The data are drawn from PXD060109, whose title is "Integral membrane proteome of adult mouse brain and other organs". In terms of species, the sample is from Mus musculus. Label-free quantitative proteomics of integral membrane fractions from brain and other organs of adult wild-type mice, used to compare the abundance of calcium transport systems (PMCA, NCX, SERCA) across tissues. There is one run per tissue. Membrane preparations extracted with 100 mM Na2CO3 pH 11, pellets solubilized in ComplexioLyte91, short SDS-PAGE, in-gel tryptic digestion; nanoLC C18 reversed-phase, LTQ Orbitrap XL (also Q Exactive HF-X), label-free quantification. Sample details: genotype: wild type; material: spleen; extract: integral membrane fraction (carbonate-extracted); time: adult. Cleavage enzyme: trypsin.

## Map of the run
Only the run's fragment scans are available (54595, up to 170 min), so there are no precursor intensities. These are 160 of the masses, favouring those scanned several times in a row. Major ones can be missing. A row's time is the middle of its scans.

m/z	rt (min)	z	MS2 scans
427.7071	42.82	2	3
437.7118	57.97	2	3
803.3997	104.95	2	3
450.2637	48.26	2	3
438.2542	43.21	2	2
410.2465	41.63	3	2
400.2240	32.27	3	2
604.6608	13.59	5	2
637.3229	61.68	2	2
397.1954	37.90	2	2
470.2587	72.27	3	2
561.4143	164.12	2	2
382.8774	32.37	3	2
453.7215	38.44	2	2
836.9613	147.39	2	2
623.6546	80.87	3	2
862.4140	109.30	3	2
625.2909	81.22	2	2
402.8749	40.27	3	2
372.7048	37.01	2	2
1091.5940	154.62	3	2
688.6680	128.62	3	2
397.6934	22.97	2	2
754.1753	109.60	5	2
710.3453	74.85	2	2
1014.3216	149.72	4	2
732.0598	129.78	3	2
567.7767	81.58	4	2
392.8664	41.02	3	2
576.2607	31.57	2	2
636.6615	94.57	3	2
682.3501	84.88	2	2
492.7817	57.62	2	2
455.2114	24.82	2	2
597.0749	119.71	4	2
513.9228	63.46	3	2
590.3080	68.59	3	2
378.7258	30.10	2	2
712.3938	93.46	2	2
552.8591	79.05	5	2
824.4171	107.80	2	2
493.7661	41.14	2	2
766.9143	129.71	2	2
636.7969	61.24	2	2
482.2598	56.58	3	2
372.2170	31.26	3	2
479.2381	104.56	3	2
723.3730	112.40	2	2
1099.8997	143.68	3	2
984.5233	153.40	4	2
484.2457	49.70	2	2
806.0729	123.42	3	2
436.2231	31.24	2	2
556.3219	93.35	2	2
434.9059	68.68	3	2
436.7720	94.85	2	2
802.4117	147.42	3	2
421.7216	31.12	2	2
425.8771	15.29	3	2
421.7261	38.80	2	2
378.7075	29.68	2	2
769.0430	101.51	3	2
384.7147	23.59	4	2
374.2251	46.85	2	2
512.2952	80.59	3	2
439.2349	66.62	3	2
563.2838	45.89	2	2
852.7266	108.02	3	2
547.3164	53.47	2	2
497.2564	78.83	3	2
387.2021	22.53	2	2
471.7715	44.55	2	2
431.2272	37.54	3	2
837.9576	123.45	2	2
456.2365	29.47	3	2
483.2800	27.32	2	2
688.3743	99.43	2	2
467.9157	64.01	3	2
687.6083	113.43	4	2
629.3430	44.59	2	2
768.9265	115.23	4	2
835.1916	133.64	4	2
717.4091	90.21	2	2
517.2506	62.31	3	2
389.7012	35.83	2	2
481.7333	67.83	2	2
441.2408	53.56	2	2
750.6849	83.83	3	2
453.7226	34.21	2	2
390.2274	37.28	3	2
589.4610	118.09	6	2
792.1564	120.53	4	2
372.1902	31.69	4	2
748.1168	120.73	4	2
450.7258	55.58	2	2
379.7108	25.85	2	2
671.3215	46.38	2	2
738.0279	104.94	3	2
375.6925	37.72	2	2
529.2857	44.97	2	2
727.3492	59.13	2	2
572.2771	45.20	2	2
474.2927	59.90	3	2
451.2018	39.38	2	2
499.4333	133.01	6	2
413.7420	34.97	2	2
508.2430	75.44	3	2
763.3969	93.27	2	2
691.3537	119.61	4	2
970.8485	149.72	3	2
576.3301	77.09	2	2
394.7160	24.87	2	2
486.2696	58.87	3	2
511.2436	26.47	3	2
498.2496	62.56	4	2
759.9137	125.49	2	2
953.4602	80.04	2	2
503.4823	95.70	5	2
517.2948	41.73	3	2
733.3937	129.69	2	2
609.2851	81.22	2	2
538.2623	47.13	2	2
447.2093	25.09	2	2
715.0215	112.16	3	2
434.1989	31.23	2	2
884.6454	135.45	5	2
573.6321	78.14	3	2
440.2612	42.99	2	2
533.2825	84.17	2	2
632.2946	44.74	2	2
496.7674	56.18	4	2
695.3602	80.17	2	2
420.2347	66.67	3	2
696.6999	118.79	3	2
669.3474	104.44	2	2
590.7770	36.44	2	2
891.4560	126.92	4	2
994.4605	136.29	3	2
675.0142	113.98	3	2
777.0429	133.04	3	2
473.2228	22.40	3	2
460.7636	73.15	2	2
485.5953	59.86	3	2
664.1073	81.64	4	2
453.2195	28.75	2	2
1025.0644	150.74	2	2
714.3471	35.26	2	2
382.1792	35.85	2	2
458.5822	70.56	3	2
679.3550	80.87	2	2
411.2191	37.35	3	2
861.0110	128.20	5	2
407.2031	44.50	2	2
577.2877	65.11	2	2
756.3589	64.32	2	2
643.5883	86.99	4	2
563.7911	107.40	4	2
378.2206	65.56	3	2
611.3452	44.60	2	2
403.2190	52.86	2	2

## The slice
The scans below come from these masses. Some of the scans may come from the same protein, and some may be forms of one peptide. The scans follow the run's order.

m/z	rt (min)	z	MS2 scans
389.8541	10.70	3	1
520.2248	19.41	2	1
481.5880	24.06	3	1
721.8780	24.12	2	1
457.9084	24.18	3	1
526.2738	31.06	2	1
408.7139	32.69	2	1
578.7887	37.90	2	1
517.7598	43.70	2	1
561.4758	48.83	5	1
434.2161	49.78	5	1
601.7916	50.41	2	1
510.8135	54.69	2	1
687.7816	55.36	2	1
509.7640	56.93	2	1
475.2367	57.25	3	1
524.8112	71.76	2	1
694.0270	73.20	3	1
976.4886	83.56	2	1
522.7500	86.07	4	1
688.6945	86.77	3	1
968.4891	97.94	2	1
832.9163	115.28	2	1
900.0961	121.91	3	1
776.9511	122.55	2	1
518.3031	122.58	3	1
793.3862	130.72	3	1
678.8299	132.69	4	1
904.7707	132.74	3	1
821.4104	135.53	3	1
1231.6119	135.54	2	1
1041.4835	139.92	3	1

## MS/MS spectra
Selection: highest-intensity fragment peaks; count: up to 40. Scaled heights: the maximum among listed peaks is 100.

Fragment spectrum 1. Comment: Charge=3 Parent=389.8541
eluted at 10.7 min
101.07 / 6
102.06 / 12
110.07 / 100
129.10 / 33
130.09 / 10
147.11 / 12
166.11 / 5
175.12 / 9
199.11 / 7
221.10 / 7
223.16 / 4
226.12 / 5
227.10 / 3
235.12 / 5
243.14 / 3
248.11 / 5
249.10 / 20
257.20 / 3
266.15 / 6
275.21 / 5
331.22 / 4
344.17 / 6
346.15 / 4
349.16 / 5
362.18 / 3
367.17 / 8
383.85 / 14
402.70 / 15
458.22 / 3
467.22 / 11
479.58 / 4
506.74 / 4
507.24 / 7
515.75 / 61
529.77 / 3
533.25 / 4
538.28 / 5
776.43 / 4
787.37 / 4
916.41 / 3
Fragment annotation:
mz,ion
102.06,imm E
110.07,imm H
166.11,y2++
175.12,y1
199.11,internal PE-CO
227.10,internal PE
235.12,b2
266.15,y4++
331.22,y2
344.17,y9+++
346.15,b3-H2O
383.85,precursor-H2O+++
402.70,y7++
458.22,y8-H2O++
467.22,y8++
506.74,y9-H2O++
507.24,y9-NH3++
515.75,y9++
787.37,y7-NH3
916.41,y8-NH3
Hits:
* HPEGSEAERR | confident, 99%

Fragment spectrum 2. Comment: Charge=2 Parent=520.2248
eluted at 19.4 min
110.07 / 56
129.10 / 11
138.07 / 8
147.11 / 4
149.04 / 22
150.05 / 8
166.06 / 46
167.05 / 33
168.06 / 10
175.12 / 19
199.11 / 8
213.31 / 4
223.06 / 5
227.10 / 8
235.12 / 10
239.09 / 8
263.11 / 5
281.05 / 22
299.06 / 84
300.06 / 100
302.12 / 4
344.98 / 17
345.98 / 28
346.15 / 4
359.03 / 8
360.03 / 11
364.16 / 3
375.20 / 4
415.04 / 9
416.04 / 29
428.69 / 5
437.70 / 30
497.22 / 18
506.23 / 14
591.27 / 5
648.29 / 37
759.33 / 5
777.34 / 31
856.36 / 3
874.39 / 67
Fragment annotation:
mz,ion
110.07,imm H
138.07,a1
166.06,b1
175.12,y1
199.11,internal PE-CO
227.10,internal PE
235.12,a2
263.11,b2
364.16,a3
375.20,y3
428.69,y8-H2O++
437.70,y8++
591.27,y5
648.29,y6
759.33,y7-H2O
777.34,y7
874.39,y8
Hits:
* (+27.99)-HPEGSEAER | probable, 90%

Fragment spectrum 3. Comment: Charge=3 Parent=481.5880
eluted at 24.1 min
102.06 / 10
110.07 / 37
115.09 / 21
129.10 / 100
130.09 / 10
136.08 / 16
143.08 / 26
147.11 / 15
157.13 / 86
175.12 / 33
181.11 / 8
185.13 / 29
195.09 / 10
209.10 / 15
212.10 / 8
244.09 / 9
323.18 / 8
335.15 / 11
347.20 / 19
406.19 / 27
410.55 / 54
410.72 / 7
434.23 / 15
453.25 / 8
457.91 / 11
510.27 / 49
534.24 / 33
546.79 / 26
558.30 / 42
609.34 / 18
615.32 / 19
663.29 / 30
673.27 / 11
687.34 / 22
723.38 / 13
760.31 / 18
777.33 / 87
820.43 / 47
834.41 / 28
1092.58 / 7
Fragment annotation:
mz,ion
110.07,imm H
115.09,a2
136.08,imm Y
143.08,b2
175.12,y1
347.20,y3
410.55,y11+++
410.72,y7++
434.23,y12+++
457.91,y13+++
510.27,y4
546.79,y10++
609.34,y5
615.32,y11++
723.38,y6
820.43,y7
1092.58,y10
Hits:
* AAAHGSKPNVYATR | confident, 99%

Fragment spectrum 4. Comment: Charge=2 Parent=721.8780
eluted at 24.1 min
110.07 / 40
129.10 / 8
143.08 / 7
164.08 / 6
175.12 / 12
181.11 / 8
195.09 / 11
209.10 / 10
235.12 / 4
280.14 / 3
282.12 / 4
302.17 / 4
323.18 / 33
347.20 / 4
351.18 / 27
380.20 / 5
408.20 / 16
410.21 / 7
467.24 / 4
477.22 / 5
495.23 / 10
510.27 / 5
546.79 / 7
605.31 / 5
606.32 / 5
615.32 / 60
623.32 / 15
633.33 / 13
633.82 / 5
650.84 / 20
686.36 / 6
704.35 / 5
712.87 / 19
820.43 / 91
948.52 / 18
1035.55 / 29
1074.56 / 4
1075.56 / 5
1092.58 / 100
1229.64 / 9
The same neutral mass as scan 3, in a different charge state and at about the same time. Shared peaks include scan 3's b2, y1, y3, y4, y7, y10, y10++ and y11++.
Fragment annotation:
mz,ion
110.07,imm H
143.08,b2
175.12,y1
181.11,internal AH-CO
195.09,internal HG
209.10,internal AH
280.14,internal AAH
282.12,internal HGS
323.18,a4
347.20,y3
351.18,b4
380.20,a5
408.20,b5
410.21,internal HGSK
467.24,a6
477.22,b6-H2O
495.23,b6
510.27,y4
546.79,y10++
605.31,b7-H2O
606.32,y11-H2O++
615.32,y11++
623.32,b7
650.84,y12++
686.36,y13++
712.87,precursor-H2O++
820.43,y7
948.52,y8
1035.55,y9
1074.56,y10-H2O
1075.56,y10-NH3
1092.58,y10
1229.64,y11
Hits:
* AAAHGSKPNVYATR | confident, 99%

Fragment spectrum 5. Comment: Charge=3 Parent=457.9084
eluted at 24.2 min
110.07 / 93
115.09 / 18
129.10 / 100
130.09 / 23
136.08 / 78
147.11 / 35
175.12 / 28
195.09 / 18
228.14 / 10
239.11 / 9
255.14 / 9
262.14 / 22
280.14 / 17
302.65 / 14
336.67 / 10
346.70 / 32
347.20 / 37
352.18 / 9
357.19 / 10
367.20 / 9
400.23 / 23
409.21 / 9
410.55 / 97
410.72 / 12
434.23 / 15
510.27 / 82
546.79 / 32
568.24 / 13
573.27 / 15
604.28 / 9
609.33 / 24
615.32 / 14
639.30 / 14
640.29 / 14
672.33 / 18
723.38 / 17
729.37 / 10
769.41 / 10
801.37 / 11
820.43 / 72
Against scan 4, the neutral mass is about 71.04 Da lighter. The peaks in common include scan 4's y1, y3, y4, y7, y10++ and y11++. Moved by the same mass: that scan's b4 to 280.14 (b3 here).
Fragment annotation:
mz,ion
110.07,imm H
115.09,a2
136.08,imm Y
175.12,y1
195.09,internal HG
280.14,b3
347.20,y3
410.55,y11+++
410.72,y7++
434.23,y12+++
510.27,y4
546.79,y10++
609.33,y5
615.32,y11++
723.38,y6
820.43,y7
Hits:
* AAHGSKPNVYATR | confident, 99%

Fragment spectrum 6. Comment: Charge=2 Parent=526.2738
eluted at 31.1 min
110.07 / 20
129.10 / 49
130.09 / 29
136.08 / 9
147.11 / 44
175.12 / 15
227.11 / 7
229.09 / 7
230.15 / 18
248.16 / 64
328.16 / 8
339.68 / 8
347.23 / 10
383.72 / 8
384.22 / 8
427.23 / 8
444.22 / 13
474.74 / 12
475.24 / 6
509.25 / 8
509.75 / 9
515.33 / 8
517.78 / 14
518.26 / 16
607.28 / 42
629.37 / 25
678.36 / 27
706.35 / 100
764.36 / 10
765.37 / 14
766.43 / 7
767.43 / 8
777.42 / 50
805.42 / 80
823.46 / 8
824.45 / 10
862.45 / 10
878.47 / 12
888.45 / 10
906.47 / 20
Fragment annotation:
mz,ion
110.07,imm H
175.12,y1
229.09,b2
383.72,y6++
515.33,y4
629.37,y5
766.43,y6
823.46,y7
Hits:
* NNGHNLNLR | probable, 90%

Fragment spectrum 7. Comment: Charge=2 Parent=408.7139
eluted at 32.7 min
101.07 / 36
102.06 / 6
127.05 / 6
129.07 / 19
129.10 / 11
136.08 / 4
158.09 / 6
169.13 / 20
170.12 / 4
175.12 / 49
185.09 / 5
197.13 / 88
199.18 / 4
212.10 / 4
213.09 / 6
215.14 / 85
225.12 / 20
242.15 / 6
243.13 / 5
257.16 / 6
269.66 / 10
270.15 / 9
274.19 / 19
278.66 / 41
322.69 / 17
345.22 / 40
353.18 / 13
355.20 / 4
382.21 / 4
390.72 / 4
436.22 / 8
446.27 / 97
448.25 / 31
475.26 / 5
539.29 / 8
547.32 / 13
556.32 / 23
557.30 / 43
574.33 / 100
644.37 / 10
Fragment annotation:
mz,ion
158.09,y1-NH3
175.12,y1
322.69,y6++
448.25,y4
547.32,y5
644.37,y6
Hits:
* GDPVSVSR | probable, 85%

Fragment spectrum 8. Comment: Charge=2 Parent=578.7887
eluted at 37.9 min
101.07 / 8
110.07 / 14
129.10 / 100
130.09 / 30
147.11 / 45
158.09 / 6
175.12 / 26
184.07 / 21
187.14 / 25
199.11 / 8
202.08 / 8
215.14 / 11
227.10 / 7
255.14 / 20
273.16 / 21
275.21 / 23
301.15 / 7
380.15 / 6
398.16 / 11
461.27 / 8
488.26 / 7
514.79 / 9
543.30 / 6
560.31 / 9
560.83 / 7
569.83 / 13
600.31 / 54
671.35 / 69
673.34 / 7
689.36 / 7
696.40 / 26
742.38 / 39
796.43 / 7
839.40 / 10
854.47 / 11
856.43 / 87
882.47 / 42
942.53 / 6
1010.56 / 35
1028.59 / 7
Fragment annotation:
mz,ion
158.09,y1-NH3
175.12,y1
184.07,b3-H2O
202.08,b3
273.16,a4
301.15,b4
398.16,b5-NH3
600.31,y6
671.35,y7
742.38,y8
839.40,y9-NH3
856.43,y9
Hits:
* GSGVNAAGD(-18.01)GTIR | possible, 60%
* GSGVNAAGDGT(-18.01)IR | unlikely, 25%

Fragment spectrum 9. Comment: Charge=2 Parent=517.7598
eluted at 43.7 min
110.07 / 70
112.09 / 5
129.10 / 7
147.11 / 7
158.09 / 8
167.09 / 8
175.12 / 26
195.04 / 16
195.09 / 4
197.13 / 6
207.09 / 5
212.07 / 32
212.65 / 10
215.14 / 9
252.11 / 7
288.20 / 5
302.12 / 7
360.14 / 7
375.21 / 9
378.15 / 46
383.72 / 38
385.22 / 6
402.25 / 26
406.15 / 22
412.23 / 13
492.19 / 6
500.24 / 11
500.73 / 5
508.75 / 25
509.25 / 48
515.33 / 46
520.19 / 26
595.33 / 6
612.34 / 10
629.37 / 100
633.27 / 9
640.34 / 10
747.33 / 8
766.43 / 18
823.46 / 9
Fragment annotation:
mz,ion
110.07,imm H
112.09,imm R-NH3
158.09,y1-NH3
167.09,internal GH-CO
175.12,y1
195.04,b2-NH3
195.09,internal GH
212.07,b2
252.11,internal HN
288.20,y2
375.21,y6-NH3++
378.15,a4
383.72,y6++
385.22,y3-NH3
402.25,y3
406.15,b4
412.23,y7++
492.19,a5
508.75,precursor-H2O++
509.25,precursor-NH3++
515.33,y4
520.19,b5
612.34,y5-NH3
629.37,y5
633.27,b6
747.33,b7
766.43,y6
823.46,y7
Hits:
* N(-17.03)NGHNLNLR | unlikely, 35%
* NN(-17.03)GHNLNLR | unlikely, 35%

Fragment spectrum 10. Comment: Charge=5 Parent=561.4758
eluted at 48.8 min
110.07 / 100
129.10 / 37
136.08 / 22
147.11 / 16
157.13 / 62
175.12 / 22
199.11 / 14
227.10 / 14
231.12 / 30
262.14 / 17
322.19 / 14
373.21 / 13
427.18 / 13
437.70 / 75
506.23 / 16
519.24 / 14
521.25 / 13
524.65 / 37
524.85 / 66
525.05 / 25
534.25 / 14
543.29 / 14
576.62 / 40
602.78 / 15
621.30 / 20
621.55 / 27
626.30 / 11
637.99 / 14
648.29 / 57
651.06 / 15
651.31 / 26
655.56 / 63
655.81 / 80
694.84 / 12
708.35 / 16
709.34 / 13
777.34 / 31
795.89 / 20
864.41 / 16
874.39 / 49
Compared with scan 2, this peptide measures about 1763.91 Da heavier. Shared peaks include that scan's y1, y6, y7, y8 and y8++.
Fragment annotation:
mz,ion
110.07,imm H
136.08,imm Y
157.13,a2
175.12,y1
199.11,internal PE-CO
227.10,internal PE
322.19,b3
437.70,y8++
506.23,y9++
519.24,b9++
524.65,y22^5
524.85,y22^5 iso1
525.05,y22^5 iso2
626.30,b11++
648.29,y6
694.84,b12++
708.35,y12++
777.34,y7
874.39,y8
Hits:
* AIHSNNREDITHIYKHPEGSEAER | probable, 90%

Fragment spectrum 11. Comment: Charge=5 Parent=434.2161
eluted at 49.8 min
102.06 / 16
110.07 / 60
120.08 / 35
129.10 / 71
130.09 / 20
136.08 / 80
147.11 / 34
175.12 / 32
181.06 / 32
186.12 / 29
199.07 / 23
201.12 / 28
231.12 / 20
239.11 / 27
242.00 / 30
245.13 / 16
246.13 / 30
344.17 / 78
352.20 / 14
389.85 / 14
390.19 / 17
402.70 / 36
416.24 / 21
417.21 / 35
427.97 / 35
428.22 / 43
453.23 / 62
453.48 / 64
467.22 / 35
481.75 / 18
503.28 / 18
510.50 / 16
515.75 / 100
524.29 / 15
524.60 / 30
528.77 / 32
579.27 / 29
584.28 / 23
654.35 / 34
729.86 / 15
Relative to scan 1, the neutral mass is about 999.50 Da heavier. The peaks in common include scan 1's y1, y7++, y8++, y9++ and y9+++.
Fragment annotation:
mz,ion
102.06,a1
110.07,imm H
136.08,imm Y
175.12,y1
344.17,y9+++
352.20,internal ITH
389.85,y10+++
390.19,y10+++ iso1
402.70,y7++
467.22,y8++
515.75,y9++
524.60,y13+++
584.28,y10++
729.86,y12++
Hits:
* EDITHIYKHPEGSEAERR | probable, 90%

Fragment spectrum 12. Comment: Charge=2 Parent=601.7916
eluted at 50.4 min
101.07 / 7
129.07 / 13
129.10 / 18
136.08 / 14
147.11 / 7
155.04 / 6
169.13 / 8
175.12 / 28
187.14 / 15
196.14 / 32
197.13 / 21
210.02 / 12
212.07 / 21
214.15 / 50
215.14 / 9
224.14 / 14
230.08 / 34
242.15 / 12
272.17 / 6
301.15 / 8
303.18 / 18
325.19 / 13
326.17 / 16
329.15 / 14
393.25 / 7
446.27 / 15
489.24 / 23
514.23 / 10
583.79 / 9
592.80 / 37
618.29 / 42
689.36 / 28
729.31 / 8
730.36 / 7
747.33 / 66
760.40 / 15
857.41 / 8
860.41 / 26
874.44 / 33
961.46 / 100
Fragment annotation:
mz,ion
155.04,b2-H2O
175.12,y1
212.07,b3-H2O
230.08,b3
301.15,y6-NH3++
329.15,b4
446.27,y4
514.23,b6
689.36,y7
760.40,y8
857.41,y9-NH3
874.44,y9
Hits:
* (+27.99)-GSGVNAAGDGTIR | likely, 80%
* GS(+27.99)GVNAAGDGTIR | unlikely, 10%

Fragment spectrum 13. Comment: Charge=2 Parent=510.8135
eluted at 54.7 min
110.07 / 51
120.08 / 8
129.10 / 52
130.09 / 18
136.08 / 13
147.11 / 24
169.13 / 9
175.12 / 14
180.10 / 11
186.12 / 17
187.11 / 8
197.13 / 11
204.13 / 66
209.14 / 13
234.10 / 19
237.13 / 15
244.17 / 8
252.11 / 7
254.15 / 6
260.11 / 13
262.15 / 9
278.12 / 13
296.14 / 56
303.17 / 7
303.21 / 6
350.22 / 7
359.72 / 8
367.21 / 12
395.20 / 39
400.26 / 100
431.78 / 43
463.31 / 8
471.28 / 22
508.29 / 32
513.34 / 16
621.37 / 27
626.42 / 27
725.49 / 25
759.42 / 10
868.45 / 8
Fragment annotation:
mz,ion
110.07,imm H
129.10,y1-H2O
130.09,y1-NH3
147.11,y1
169.13,internal PV-CO
186.12,y2-H2O
187.11,y2-NH3
197.13,internal PV
204.13,y2
209.14,internal HV-CO
237.13,internal HV
254.15,internal PVG
278.12,b3-H2O
296.14,b3
350.22,internal HVI
359.72,b7++
367.21,a4
395.20,b4
400.26,y4
431.78,y8++
508.29,b5
513.34,y5
621.37,b6
626.42,y6
725.49,y7
Hits:
* GTHVIIPVGK | confident, 99%

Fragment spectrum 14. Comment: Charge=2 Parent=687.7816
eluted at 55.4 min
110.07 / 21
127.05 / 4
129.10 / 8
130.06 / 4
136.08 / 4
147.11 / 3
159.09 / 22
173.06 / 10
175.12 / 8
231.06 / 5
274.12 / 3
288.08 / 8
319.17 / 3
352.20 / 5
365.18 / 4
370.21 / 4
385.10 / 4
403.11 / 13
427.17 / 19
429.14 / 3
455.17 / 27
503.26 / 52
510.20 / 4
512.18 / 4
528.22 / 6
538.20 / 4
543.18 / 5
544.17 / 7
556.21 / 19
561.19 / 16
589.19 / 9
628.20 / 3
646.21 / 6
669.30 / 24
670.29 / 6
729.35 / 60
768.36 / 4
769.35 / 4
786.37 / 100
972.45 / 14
Fragment annotation:
mz,ion
159.09,imm W
173.06,b2
175.12,y1
231.06,internal DD
288.08,b3
319.17,y3
365.18,y7++
385.10,b4-H2O
403.11,b4
503.26,y5
561.19,a5
589.19,b5
628.20,b6-H2O
646.21,b6
729.35,y7
768.36,y8-H2O
769.35,y8-NH3
786.37,y8
972.45,y9
Hits:
* GDDDWGPEPSGSR | confident, 99%

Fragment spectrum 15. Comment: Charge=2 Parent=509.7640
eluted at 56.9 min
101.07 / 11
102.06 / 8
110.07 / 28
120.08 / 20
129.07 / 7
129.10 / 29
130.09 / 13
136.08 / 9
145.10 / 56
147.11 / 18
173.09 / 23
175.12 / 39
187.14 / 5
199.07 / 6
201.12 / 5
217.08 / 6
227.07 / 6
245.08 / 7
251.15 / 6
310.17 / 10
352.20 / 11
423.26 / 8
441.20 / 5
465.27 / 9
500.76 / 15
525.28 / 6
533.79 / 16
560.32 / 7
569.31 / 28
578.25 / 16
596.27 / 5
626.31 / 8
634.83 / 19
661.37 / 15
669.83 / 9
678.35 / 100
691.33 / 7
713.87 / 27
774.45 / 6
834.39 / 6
Fragment annotation:
mz,ion
102.06,a1
110.07,imm H
129.10,y1-H2O
130.09,y1-NH3
136.08,imm Y
147.11,y1
217.08,a2
227.07,b2-H2O
245.08,b2
310.17,y2
352.20,internal ITH
423.26,y3
441.20,b4-H2O
500.76,precursor-H2O++
560.32,y4
578.25,b5-H2O
596.27,b5
661.37,y5
691.33,b6-H2O
774.45,y6
Hits:
* EDITHIYK | confident, 99%

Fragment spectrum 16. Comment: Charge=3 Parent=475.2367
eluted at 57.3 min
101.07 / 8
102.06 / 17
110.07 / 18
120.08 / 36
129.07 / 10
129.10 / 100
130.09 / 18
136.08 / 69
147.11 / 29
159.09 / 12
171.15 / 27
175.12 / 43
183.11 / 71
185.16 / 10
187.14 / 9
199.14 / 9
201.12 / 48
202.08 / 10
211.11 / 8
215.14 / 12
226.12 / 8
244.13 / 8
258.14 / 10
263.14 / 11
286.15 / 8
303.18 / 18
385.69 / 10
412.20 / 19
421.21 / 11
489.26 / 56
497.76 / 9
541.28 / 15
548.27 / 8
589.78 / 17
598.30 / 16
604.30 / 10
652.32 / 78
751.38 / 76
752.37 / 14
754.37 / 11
Fragment annotation:
mz,ion
101.07,imm Q
102.06,a1
136.08,imm Y
159.09,imm W
175.12,y1
201.12,a2
202.08,internal NS
211.11,b2-H2O
244.13,internal DK
263.14,internal VY
286.15,y2-NH3
303.18,y2
489.26,y3
497.76,y7++
541.28,y8++
589.78,y9-NH3++
598.30,y9++
652.32,y4
751.38,y5
754.37,b7-H2O
Hits:
* EVNSDKVYWQR | confident, 99%

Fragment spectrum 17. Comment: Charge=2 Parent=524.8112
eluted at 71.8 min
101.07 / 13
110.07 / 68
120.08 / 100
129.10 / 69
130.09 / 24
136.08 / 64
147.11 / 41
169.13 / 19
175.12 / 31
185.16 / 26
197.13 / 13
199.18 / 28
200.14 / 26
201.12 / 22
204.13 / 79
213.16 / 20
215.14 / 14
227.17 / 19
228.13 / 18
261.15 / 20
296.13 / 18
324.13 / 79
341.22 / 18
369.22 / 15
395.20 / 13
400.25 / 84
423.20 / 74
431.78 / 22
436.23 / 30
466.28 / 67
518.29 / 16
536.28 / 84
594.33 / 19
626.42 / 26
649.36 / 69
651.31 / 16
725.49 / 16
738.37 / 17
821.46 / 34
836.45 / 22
Compared with scan 13, the neutral mass is about 28.00 Da heavier. Recurring here: that scan's y1, y2, y4, y6, y7 and y8++. Shifted by that mass: scan 13's b3 to 324.13, b4 to 423.20, b5 to 536.28, b6 to 649.36.
Fragment annotation:
mz,ion
110.07,imm H
129.10,y1-H2O
130.09,y1-NH3
147.11,y1
169.13,internal PV-CO
185.16,internal VI-CO
197.13,internal PV
199.18,internal II-CO
204.13,y2
213.16,internal VI
227.17,internal II
296.13,a3
324.13,b3
395.20,a4
400.25,y4
423.20,b4
431.78,y8++
536.28,b5
626.42,y6
649.36,b6
725.49,y7
Hits:
* (+27.99)-GTHVIIPVGK | likely, 70%
* GT(+27.99)HVIIPVGK | unlikely, 15%

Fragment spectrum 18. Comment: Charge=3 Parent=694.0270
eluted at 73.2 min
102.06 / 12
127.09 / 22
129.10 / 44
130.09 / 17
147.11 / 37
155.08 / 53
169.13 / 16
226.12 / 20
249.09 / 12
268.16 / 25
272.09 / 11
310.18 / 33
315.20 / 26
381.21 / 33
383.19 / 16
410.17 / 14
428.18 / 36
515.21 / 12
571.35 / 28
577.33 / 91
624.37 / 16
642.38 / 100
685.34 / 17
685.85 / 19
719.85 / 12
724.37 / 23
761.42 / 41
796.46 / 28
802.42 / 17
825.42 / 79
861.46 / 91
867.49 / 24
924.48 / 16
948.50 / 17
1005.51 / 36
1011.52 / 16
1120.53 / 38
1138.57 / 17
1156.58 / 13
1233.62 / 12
Fragment annotation:
mz,ion
102.06,imm E
127.09,internal PG-CO
129.10,y1-H2O
130.09,y1-NH3
147.11,y1
155.08,internal PG
226.12,internal APG
249.09,internal TM(+15.99)
268.16,internal PVA
310.18,y2
381.21,y3
428.18,internal PGASD
515.21,internal PGASDS
571.35,b5
577.33,y5
624.37,b6-H2O
642.38,b6
719.85,y14++
724.37,y6
761.42,y7-CH4SO
796.46,b8
825.42,y7
867.49,b9
924.48,y8
1011.52,y9
1138.57,b12-H2O
1156.58,b12
Hits:
* KEVTLAPGASDSVTM(+15.99)PVAYK | confident, 99%

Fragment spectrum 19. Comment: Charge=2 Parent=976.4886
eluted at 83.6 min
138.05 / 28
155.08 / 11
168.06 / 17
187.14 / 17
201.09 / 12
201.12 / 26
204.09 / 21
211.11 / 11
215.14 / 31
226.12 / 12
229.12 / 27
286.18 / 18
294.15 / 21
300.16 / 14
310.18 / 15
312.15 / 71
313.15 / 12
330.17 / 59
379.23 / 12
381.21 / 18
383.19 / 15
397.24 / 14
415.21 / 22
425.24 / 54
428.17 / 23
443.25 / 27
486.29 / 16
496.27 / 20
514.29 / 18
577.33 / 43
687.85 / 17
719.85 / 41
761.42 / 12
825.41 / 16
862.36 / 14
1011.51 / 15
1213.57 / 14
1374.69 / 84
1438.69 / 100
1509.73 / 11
Against scan 18, this peptide measures about 128.10 Da lighter. Recurring here: scan 18's y2, y3, y5, y7, y9 and y14++. Moved by the same mass: scan 18's b5 to 443.25 (b4 here), b6 to 514.29 (b5 here).
Fragment annotation:
mz,ion
155.08,internal PG
187.14,internal TL-CO
201.12,a2
211.11,b2-H2O
215.14,internal TL
226.12,internal APG
229.12,b2
286.18,internal TLA
310.18,y2
312.15,b3-H2O
330.17,b3
381.21,y3
425.24,b4-H2O
428.17,internal PGASD
443.25,b4
486.29,a5
496.27,b5-H2O
514.29,b5
577.33,y5
687.85,y14-CH4SO++
719.85,y14++
761.42,y7-CH4SO
825.41,y7
1011.51,y9
1213.57,y11
1374.69,y14-CH4SO
1438.69,y14
1509.73,y15
Hits:
* EVTLAPGASDSVTM(+15.99)PVAYK | confident, 99%

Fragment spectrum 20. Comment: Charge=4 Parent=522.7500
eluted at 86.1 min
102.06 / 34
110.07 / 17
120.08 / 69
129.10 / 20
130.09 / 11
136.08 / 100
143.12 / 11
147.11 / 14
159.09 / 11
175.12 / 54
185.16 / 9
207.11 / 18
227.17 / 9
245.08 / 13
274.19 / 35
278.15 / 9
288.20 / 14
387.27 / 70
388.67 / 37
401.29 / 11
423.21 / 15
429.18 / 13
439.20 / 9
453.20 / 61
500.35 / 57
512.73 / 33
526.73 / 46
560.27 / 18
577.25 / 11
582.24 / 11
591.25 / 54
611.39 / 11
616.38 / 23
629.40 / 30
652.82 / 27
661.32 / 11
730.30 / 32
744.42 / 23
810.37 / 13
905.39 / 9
Fragment annotation:
mz,ion
102.06,imm E
110.07,imm H
120.08,imm F
136.08,imm Y
175.12,y1
227.17,internal LI
245.08,internal DE
274.19,y2
387.27,y3
388.67,b6++
423.21,b3
453.20,b7++
500.35,y4
526.73,b8++
560.27,b4
582.24,b9-H2O++
591.25,b9++
611.39,y5-H2O
629.40,y5
661.32,b5
730.30,b11++
744.42,y6
905.39,b7
Hits:
* REHHTDEFEYDELIVR | confident, 99%

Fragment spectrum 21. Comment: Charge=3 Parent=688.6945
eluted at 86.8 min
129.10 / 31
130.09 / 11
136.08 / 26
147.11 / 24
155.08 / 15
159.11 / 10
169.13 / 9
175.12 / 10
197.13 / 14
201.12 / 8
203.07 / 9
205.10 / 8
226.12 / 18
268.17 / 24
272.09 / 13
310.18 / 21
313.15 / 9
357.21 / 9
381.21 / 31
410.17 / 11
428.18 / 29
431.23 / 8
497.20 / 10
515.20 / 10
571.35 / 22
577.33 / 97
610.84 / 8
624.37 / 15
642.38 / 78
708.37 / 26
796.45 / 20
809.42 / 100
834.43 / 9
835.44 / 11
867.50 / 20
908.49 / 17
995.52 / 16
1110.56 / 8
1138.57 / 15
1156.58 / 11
Compared with scan 18, the neutral mass is about 16.00 Da lighter. Shared peaks include that scan's b6, b8, b9, b12, y1, y2, y3 and y5. Moved by the same mass: scan 18's y6 to 708.37, y7 to 809.42, y8 to 908.49, y9 to 995.52.
Fragment annotation:
mz,ion
129.10,y1-H2O
130.09,y1-NH3
136.08,imm Y
147.11,y1
155.08,internal PG
169.13,internal PV-CO
197.13,internal PV
201.12,internal VT
203.07,internal SD
226.12,internal APG
268.17,internal PVA
310.18,y2
313.15,internal PGAS
357.21,b3
381.21,y3
428.18,internal PGASD
431.23,internal PVAY
571.35,b5
577.33,y5
624.37,b6-H2O
642.38,b6
708.37,y6
796.45,b8
809.42,y7
867.50,b9
908.49,y8
995.52,y9
1110.56,y10
1138.57,b12-H2O
1156.58,b12
Hits:
* KEVTLAPGASDSVTMPVAYK | confident, 99%

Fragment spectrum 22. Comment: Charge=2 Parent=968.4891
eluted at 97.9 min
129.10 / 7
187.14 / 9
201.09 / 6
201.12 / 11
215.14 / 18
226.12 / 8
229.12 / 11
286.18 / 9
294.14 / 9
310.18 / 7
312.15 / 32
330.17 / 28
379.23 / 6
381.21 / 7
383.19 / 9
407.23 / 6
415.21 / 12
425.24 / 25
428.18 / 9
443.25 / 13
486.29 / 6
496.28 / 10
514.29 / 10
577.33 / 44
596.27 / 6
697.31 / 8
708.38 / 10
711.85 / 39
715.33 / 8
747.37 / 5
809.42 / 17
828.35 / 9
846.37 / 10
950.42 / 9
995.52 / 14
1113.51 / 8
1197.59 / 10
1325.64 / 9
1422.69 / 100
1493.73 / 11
Relative to scan 19, the neutral mass is about 16.00 Da lighter. The peaks in common include scan 19's b2, b3, b4, b5, y2, y3 and y5. Shifted by that mass, divided by the ion's charge: scan 19's y7 to 809.42, y9 to 995.52, y11 to 1197.59, y14 to 1422.69, y14++ to 711.85.
Fragment annotation:
mz,ion
129.10,y1-H2O
187.14,internal TL-CO
201.12,a2
215.14,internal TL
226.12,internal APG
229.12,b2
286.18,internal TLA
310.18,y2
312.15,b3-H2O
330.17,b3
381.21,y3
425.24,b4-H2O
428.18,internal PGASD
443.25,b4
486.29,a5
496.28,b5-H2O
514.29,b5
577.33,y5
708.38,y6
711.85,y14++
747.37,y15++
809.42,y7
995.52,y9
1197.59,y11
1325.64,y13
1422.69,y14
1493.73,y15
Hits:
* EVTLAPGASDSVTMPVAYK | confident, 99%

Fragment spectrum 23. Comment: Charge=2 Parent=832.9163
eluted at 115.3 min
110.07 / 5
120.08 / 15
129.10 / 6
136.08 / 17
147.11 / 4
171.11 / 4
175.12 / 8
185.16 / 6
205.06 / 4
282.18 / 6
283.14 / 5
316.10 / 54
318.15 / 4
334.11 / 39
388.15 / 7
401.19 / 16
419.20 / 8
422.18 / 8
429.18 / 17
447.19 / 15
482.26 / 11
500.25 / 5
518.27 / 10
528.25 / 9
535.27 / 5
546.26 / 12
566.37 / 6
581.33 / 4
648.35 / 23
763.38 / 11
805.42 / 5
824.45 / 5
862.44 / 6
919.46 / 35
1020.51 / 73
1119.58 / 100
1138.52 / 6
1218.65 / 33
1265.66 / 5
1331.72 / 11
Fragment annotation:
mz,ion
175.12,y1
205.06,internal GM(+15.99)
316.10,b3-H2O
318.15,internal GM(+15.99)L
334.11,b3
419.20,a4
422.18,y3
429.18,b4-H2O
447.19,b4
482.26,b5-CH4SO
518.27,a5
528.25,b5-H2O
535.27,y4
546.26,b5
581.33,b6-CH4SO
648.35,y5
763.38,y6
862.44,y7
919.46,y8
1020.51,y9
1119.58,y10
1218.65,y11
1331.72,y12
Hits:
* EGM(+15.99)LVVTGVDLLC(+57.02)SR | probable, 90%

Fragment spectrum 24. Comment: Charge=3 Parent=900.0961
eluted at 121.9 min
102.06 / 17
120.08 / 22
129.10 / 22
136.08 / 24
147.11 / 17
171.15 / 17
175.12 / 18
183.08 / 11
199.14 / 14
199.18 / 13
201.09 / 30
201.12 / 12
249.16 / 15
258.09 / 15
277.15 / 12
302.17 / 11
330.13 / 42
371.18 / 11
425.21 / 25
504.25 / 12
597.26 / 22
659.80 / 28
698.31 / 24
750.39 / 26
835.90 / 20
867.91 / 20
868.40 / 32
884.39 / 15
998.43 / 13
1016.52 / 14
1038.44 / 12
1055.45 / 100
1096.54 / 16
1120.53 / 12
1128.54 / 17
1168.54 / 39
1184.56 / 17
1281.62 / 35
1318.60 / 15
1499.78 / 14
Fragment annotation:
mz,ion
136.08,imm Y
171.15,a2
175.12,y1
199.14,b2
201.12,internal SL
425.21,y3
504.25,b5
597.26,y5
698.31,y6
884.39,y7
998.43,y8
1038.44,y9-NH3
1055.45,y9
1168.54,y10
1281.62,y11
1318.60,b13
Hits:
* VVSAM(+15.99)VNSLDDNGVLIGNWTGDYSR | confident, 99%

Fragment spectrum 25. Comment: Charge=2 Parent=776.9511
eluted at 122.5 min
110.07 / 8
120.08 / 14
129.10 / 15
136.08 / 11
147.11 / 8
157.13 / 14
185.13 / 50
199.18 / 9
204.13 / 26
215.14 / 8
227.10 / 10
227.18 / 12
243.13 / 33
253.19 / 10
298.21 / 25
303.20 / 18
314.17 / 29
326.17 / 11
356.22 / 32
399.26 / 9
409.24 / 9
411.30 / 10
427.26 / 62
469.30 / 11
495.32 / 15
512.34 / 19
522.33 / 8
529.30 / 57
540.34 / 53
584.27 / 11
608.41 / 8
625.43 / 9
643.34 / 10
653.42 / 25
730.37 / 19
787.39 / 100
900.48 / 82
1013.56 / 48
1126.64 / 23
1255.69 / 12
Fragment annotation:
mz,ion
129.10,y1-H2O
147.11,y1
157.13,a2
185.13,b2
199.18,internal LL-CO
204.13,y2
215.14,internal LE-CO
227.10,internal PE
227.18,internal LL
243.13,internal LE
298.21,b3
303.20,y3
314.17,internal ALE
326.17,internal PEV
356.22,internal LEL
399.26,a4
409.24,b4-H2O
427.26,b4
469.30,internal LELL
512.34,a5
522.33,b5-H2O
529.30,y5
540.34,b5
625.43,a6
643.34,y6
653.42,b6
730.37,y7
787.39,y8
900.48,y9
1013.56,y10
1126.64,y11
1255.69,y12
Hits:
* IALELLIGSNPEVGK | confident, 99%

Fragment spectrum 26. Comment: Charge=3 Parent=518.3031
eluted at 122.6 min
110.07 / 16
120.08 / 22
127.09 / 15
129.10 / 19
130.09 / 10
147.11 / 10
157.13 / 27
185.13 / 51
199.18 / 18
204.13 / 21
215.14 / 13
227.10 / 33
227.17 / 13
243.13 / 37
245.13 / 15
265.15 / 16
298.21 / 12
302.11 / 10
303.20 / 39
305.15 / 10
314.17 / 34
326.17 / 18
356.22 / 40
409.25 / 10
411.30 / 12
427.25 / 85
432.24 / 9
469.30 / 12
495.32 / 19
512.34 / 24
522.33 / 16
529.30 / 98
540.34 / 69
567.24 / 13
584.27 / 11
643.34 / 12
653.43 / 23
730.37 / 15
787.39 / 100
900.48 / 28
Same neutral mass as scan 25, at another charge and at about the same time. The peaks in common include scan 25's y1, y2, y3, y5, y6, y7, y8 and y9.
Fragment annotation:
mz,ion
129.10,y1-H2O
130.09,y1-NH3
147.11,y1
157.13,a2
185.13,b2
199.18,internal LL-CO
204.13,y2
215.14,internal LE-CO
227.10,internal PE
227.17,internal LL
243.13,internal LE
265.15,y5++
298.21,b3
303.20,y3
314.17,internal ALE
326.17,internal PEV
356.22,internal LEL
409.25,b4-H2O
427.25,b4
432.24,y4
469.30,internal LELL
512.34,a5
522.33,b5-H2O
529.30,y5
540.34,b5
643.34,y6
653.43,b6
730.37,y7
787.39,y8
900.48,y9
Hits:
* IALELLIGSNPEVGK | confident, 99%

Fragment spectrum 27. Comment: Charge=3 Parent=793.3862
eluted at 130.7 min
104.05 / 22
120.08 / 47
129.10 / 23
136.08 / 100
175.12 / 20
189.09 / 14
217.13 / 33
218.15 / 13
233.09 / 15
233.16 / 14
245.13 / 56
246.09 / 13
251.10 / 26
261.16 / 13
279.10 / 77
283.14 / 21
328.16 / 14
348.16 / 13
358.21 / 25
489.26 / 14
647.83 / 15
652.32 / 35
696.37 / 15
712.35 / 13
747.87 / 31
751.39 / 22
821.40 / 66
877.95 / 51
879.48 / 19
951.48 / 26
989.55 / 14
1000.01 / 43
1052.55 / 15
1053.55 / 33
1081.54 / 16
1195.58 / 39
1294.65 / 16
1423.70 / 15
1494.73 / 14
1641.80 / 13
Against scan 16, the neutral mass is about 954.45 Da heavier. Shared peaks include that scan's y1, y3, y4 and y5.
Fragment annotation:
mz,ion
120.08,imm F
136.08,imm Y
175.12,y1
217.13,internal PF-CO
233.16,internal FI-CO
245.13,internal PF
251.10,a2
261.16,internal FI
279.10,b2
348.16,internal FAE
358.21,internal PFI
489.26,y3
647.83,y10++
652.32,y4
712.35,y11++
747.87,y12++
751.39,y5
821.40,y13++
877.95,y14++
879.48,y6
951.48,y15++
1000.01,y16++
1081.54,y8
1195.58,y9
1294.65,y10
1423.70,y11
1494.73,y12
1641.80,y13
Hits:
* YDTPFIFAEVNSDKVYWQR | confident, 99%

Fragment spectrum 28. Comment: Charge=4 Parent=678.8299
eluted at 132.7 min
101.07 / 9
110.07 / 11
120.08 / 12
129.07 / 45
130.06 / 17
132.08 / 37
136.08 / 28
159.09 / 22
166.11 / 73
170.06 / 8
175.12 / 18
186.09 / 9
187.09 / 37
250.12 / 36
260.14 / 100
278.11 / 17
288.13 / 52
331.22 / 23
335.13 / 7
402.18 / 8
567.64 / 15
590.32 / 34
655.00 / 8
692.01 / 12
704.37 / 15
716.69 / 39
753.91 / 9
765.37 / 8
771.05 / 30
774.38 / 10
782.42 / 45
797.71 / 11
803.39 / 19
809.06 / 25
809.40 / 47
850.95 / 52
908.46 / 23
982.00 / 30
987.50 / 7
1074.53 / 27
Fragment annotation:
mz,ion
101.07,imm Q
110.07,imm H
120.08,imm F
136.08,imm Y
159.09,imm W
166.11,y2++
175.12,y1
186.09,internal GQ
250.12,internal NY-CO
260.14,a2
278.11,internal NY
288.13,b2
331.22,y2
335.13,internal NYG
402.18,b3
567.64,y14+++
590.32,y9++
655.00,y16+++
704.37,y11++
716.69,y18+++
753.91,y12++
771.05,y19+++
782.42,y13++
809.06,y20+++
809.40,y20+++ iso1
850.95,y14++
908.46,y15++
982.00,y16++
1074.53,y18++
Hits:
* TWNYGQFDHGVLDAC(+57.02)LYILDRR | confident, 99%

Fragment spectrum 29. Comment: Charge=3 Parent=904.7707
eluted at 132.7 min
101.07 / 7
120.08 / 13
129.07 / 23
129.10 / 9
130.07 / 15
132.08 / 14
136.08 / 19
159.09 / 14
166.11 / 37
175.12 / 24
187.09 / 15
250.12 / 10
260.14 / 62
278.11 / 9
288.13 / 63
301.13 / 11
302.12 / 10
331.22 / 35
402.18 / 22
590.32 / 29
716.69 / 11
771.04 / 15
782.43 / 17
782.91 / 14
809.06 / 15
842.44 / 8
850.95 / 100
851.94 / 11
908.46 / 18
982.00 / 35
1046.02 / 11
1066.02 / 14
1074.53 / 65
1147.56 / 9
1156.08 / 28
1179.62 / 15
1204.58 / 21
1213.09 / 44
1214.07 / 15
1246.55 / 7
Same neutral mass as scan 28, in a different charge state and at about the same time. The peaks in common include scan 28's y9++, y13++, y14++, y15++, y16++, y18++, y19+++ and y20+++.
Fragment annotation:
mz,ion
101.07,imm Q
120.08,imm F
136.08,imm Y
159.09,imm W
166.11,y2++
175.12,y1
250.12,internal NY-CO
260.14,a2
278.11,internal NY
288.13,b2
301.13,internal WN
331.22,y2
402.18,b3
590.32,y9++
771.04,y19+++
782.43,y13++
809.06,y20+++
842.44,y14-NH3++
850.95,y14++
908.46,y15++
982.00,y16++
1046.02,y17++
1066.02,y18-NH3++
1074.53,y18++
1147.56,y19-NH3++
1156.08,y19++
1179.62,y9
1204.58,y20-NH3++
1213.09,y20++
Hits:
* TWNYGQFDHGVLDAC(+57.02)LYILDRR | confident, 99%

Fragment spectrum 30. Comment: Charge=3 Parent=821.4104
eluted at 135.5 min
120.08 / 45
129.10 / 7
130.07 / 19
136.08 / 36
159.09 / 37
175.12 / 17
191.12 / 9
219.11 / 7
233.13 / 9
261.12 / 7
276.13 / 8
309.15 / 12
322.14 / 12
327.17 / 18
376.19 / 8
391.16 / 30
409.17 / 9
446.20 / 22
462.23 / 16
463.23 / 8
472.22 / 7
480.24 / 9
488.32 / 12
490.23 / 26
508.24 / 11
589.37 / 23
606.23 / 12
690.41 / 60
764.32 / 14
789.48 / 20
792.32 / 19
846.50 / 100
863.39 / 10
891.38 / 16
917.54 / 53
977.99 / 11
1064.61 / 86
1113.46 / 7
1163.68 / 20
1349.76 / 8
Fragment annotation:
mz,ion
120.08,imm F
136.08,imm Y
159.09,imm W
175.12,y1
191.12,internal FA-CO
219.11,internal FA
233.13,internal PY-CO
261.12,internal PY
276.13,internal FAG
322.14,b3
391.16,b4-H2O
409.17,b4
446.20,internal PYGQ
480.24,a5
488.32,y4
490.23,b5-H2O
508.24,b5
589.37,y5
606.23,internal PYGQC(+57.02)
690.41,y6
789.48,y7
792.32,internal PYGQC(+57.02)W
846.50,y8
917.54,y9
977.99,y17++
1064.61,y10
1113.46,b10
1163.68,y11
1349.76,y12
Hits:
* TGYSVPYGQC(+57.02)WVFAGVTTTVLR | confident, 99%

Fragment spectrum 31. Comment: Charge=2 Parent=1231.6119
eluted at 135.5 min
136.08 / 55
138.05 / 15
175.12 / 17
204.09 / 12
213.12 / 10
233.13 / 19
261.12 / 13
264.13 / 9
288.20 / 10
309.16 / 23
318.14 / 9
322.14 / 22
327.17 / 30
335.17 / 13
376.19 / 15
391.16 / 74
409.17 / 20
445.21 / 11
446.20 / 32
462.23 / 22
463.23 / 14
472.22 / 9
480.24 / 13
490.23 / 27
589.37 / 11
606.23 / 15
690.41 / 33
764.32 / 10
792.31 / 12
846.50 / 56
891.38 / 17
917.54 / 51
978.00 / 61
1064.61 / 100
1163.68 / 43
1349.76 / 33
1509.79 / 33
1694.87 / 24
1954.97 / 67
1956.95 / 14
The same neutral mass as scan 30, in a different charge state and at about the same time. The peaks in common include scan 30's y5, y6, y8, y9, y10, y11, y12 and y17++.
Fragment annotation:
mz,ion
136.08,imm Y
175.12,y1
233.13,internal PY-CO
261.12,internal PY
288.20,y2
318.14,internal PYG
322.14,b3
391.16,b4-H2O
409.17,b4
446.20,internal PYGQ
490.23,b5-H2O
589.37,y5
606.23,internal PYGQC(+57.02)
690.41,y6
792.31,internal PYGQC(+57.02)W
846.50,y8
917.54,y9
978.00,y17++
1064.61,y10
1163.68,y11
1349.76,y12
1509.79,y13
1694.87,y15
1954.97,y17
Hits:
* TGYSVPYGQC(+57.02)WVFAGVTTTVLR | confident, 99%

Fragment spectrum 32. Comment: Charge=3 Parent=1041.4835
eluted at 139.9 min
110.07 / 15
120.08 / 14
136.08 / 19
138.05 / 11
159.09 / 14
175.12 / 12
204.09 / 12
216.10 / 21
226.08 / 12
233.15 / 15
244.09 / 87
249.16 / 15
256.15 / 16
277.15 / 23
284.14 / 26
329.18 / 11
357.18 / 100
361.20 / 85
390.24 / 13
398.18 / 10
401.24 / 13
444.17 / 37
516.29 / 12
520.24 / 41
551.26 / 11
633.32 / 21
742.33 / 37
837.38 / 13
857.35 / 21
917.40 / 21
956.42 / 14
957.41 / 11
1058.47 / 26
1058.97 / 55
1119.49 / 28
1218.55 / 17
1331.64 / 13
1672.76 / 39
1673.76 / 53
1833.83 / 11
Fragment annotation:
mz,ion
110.07,imm H
120.08,imm F
136.08,imm Y
159.09,imm W
175.12,y1
216.10,a2
226.08,b2-H2O
244.09,b2
249.16,internal IY-CO
256.15,internal PW-CO
277.15,internal IY
284.14,internal PW
329.18,a3
357.18,b3
361.20,y2
390.24,internal IYI
398.18,internal NPW
444.17,internal PWC(+57.02)
520.24,b4
633.32,b5
742.33,y5
857.35,y6
956.42,y7
1058.47,y16++
1058.97,y16++ iso1
1119.49,y8
1218.55,y9
1331.64,y10
1672.76,y13
1673.76,y13 iso1
Hits:
* NEIYILFNPWC(+57.02)PEDIVYVDHEDWR | confident, 99%

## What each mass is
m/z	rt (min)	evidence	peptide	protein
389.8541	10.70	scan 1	HPEGSEAERR	Tgm1
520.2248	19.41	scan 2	(+27.99)-HPEGSEAER	Tgm1
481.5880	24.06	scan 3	AAAHGSKPNVYATR	Tgm1
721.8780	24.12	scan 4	AAAHGSKPNVYATR	Tgm1
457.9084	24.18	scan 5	AAHGSKPNVYATR	Tgm1
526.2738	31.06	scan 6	NNGHNLNLR	Tgm1
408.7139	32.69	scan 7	GDPVSVSR	Tgm1
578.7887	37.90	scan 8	GSGVNAAGD(-18.01)GTIR (site uncertain)	Tgm1
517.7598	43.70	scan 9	N(-17.03)NGHNLNLR (only a guess)	Tgm1, if the peptide is right
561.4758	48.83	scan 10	AIHSNNREDITHIYKHPEGSEAER	Tgm1
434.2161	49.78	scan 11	EDITHIYKHPEGSEAERR	Tgm1
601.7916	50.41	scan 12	(+27.99)-GSGVNAAGDGTIR (site uncertain)	Tgm1
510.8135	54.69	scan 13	GTHVIIPVGK	Tgm1
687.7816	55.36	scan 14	GDDDWGPEPSGSR	Tgm1
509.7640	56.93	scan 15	EDITHIYK	Tgm1
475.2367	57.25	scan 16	EVNSDKVYWQR	Tgm1
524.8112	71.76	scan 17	(+27.99)-GTHVIIPVGK (site uncertain)	Tgm1
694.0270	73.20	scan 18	KEVTLAPGASDSVTM(+15.99)PVAYK	Tgm1
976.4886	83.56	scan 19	EVTLAPGASDSVTM(+15.99)PVAYK	Tgm1
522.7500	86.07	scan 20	REHHTDEFEYDELIVR	Tgm1
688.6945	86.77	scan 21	KEVTLAPGASDSVTMPVAYK	Tgm1
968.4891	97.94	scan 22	EVTLAPGASDSVTMPVAYK	Tgm1
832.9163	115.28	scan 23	EGM(+15.99)LVVTGVDLLC(+57.02)SR	Tgm1
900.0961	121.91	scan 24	VVSAM(+15.99)VNSLDDNGVLIGNWTGDYSR	Tgm1
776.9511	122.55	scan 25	IALELLIGSNPEVGK	Tgm1
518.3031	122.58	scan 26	IALELLIGSNPEVGK	Tgm1
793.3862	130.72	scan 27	YDTPFIFAEVNSDKVYWQR	Tgm1
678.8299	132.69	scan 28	TWNYGQFDHGVLDAC(+57.02)LYILDRR	Tgm1
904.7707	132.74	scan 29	TWNYGQFDHGVLDAC(+57.02)LYILDRR	Tgm1
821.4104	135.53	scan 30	TGYSVPYGQC(+57.02)WVFAGVTTTVLR	Tgm1
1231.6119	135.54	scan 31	TGYSVPYGQC(+57.02)WVFAGVTTTVLR	Tgm1
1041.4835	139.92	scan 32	NEIYILFNPWC(+57.02)PEDIVYVDHEDWR	Tgm1

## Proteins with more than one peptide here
- Scans 1, 2, 3, 4, 5, 6, 7, 8, 10, 11, 12, 13, 14, 15, 16, 17, 18, 19, 20, 21, 22, 23, 24, 25, 26, 27, 28, 29, 30, 31 and 32: 23 peptides of Protein-glutamine gamma-glutamyltransferase K (Tgm1, Q9JLF6). These scans cover residues 60-72, 93-120, 126-141, 162-186, 199-207, 240-263, 286-307, 315-347, 367-388, 488-506, 530-554, 559-572 and 633-652 of its 815 residues. Scan 9 may belong here too.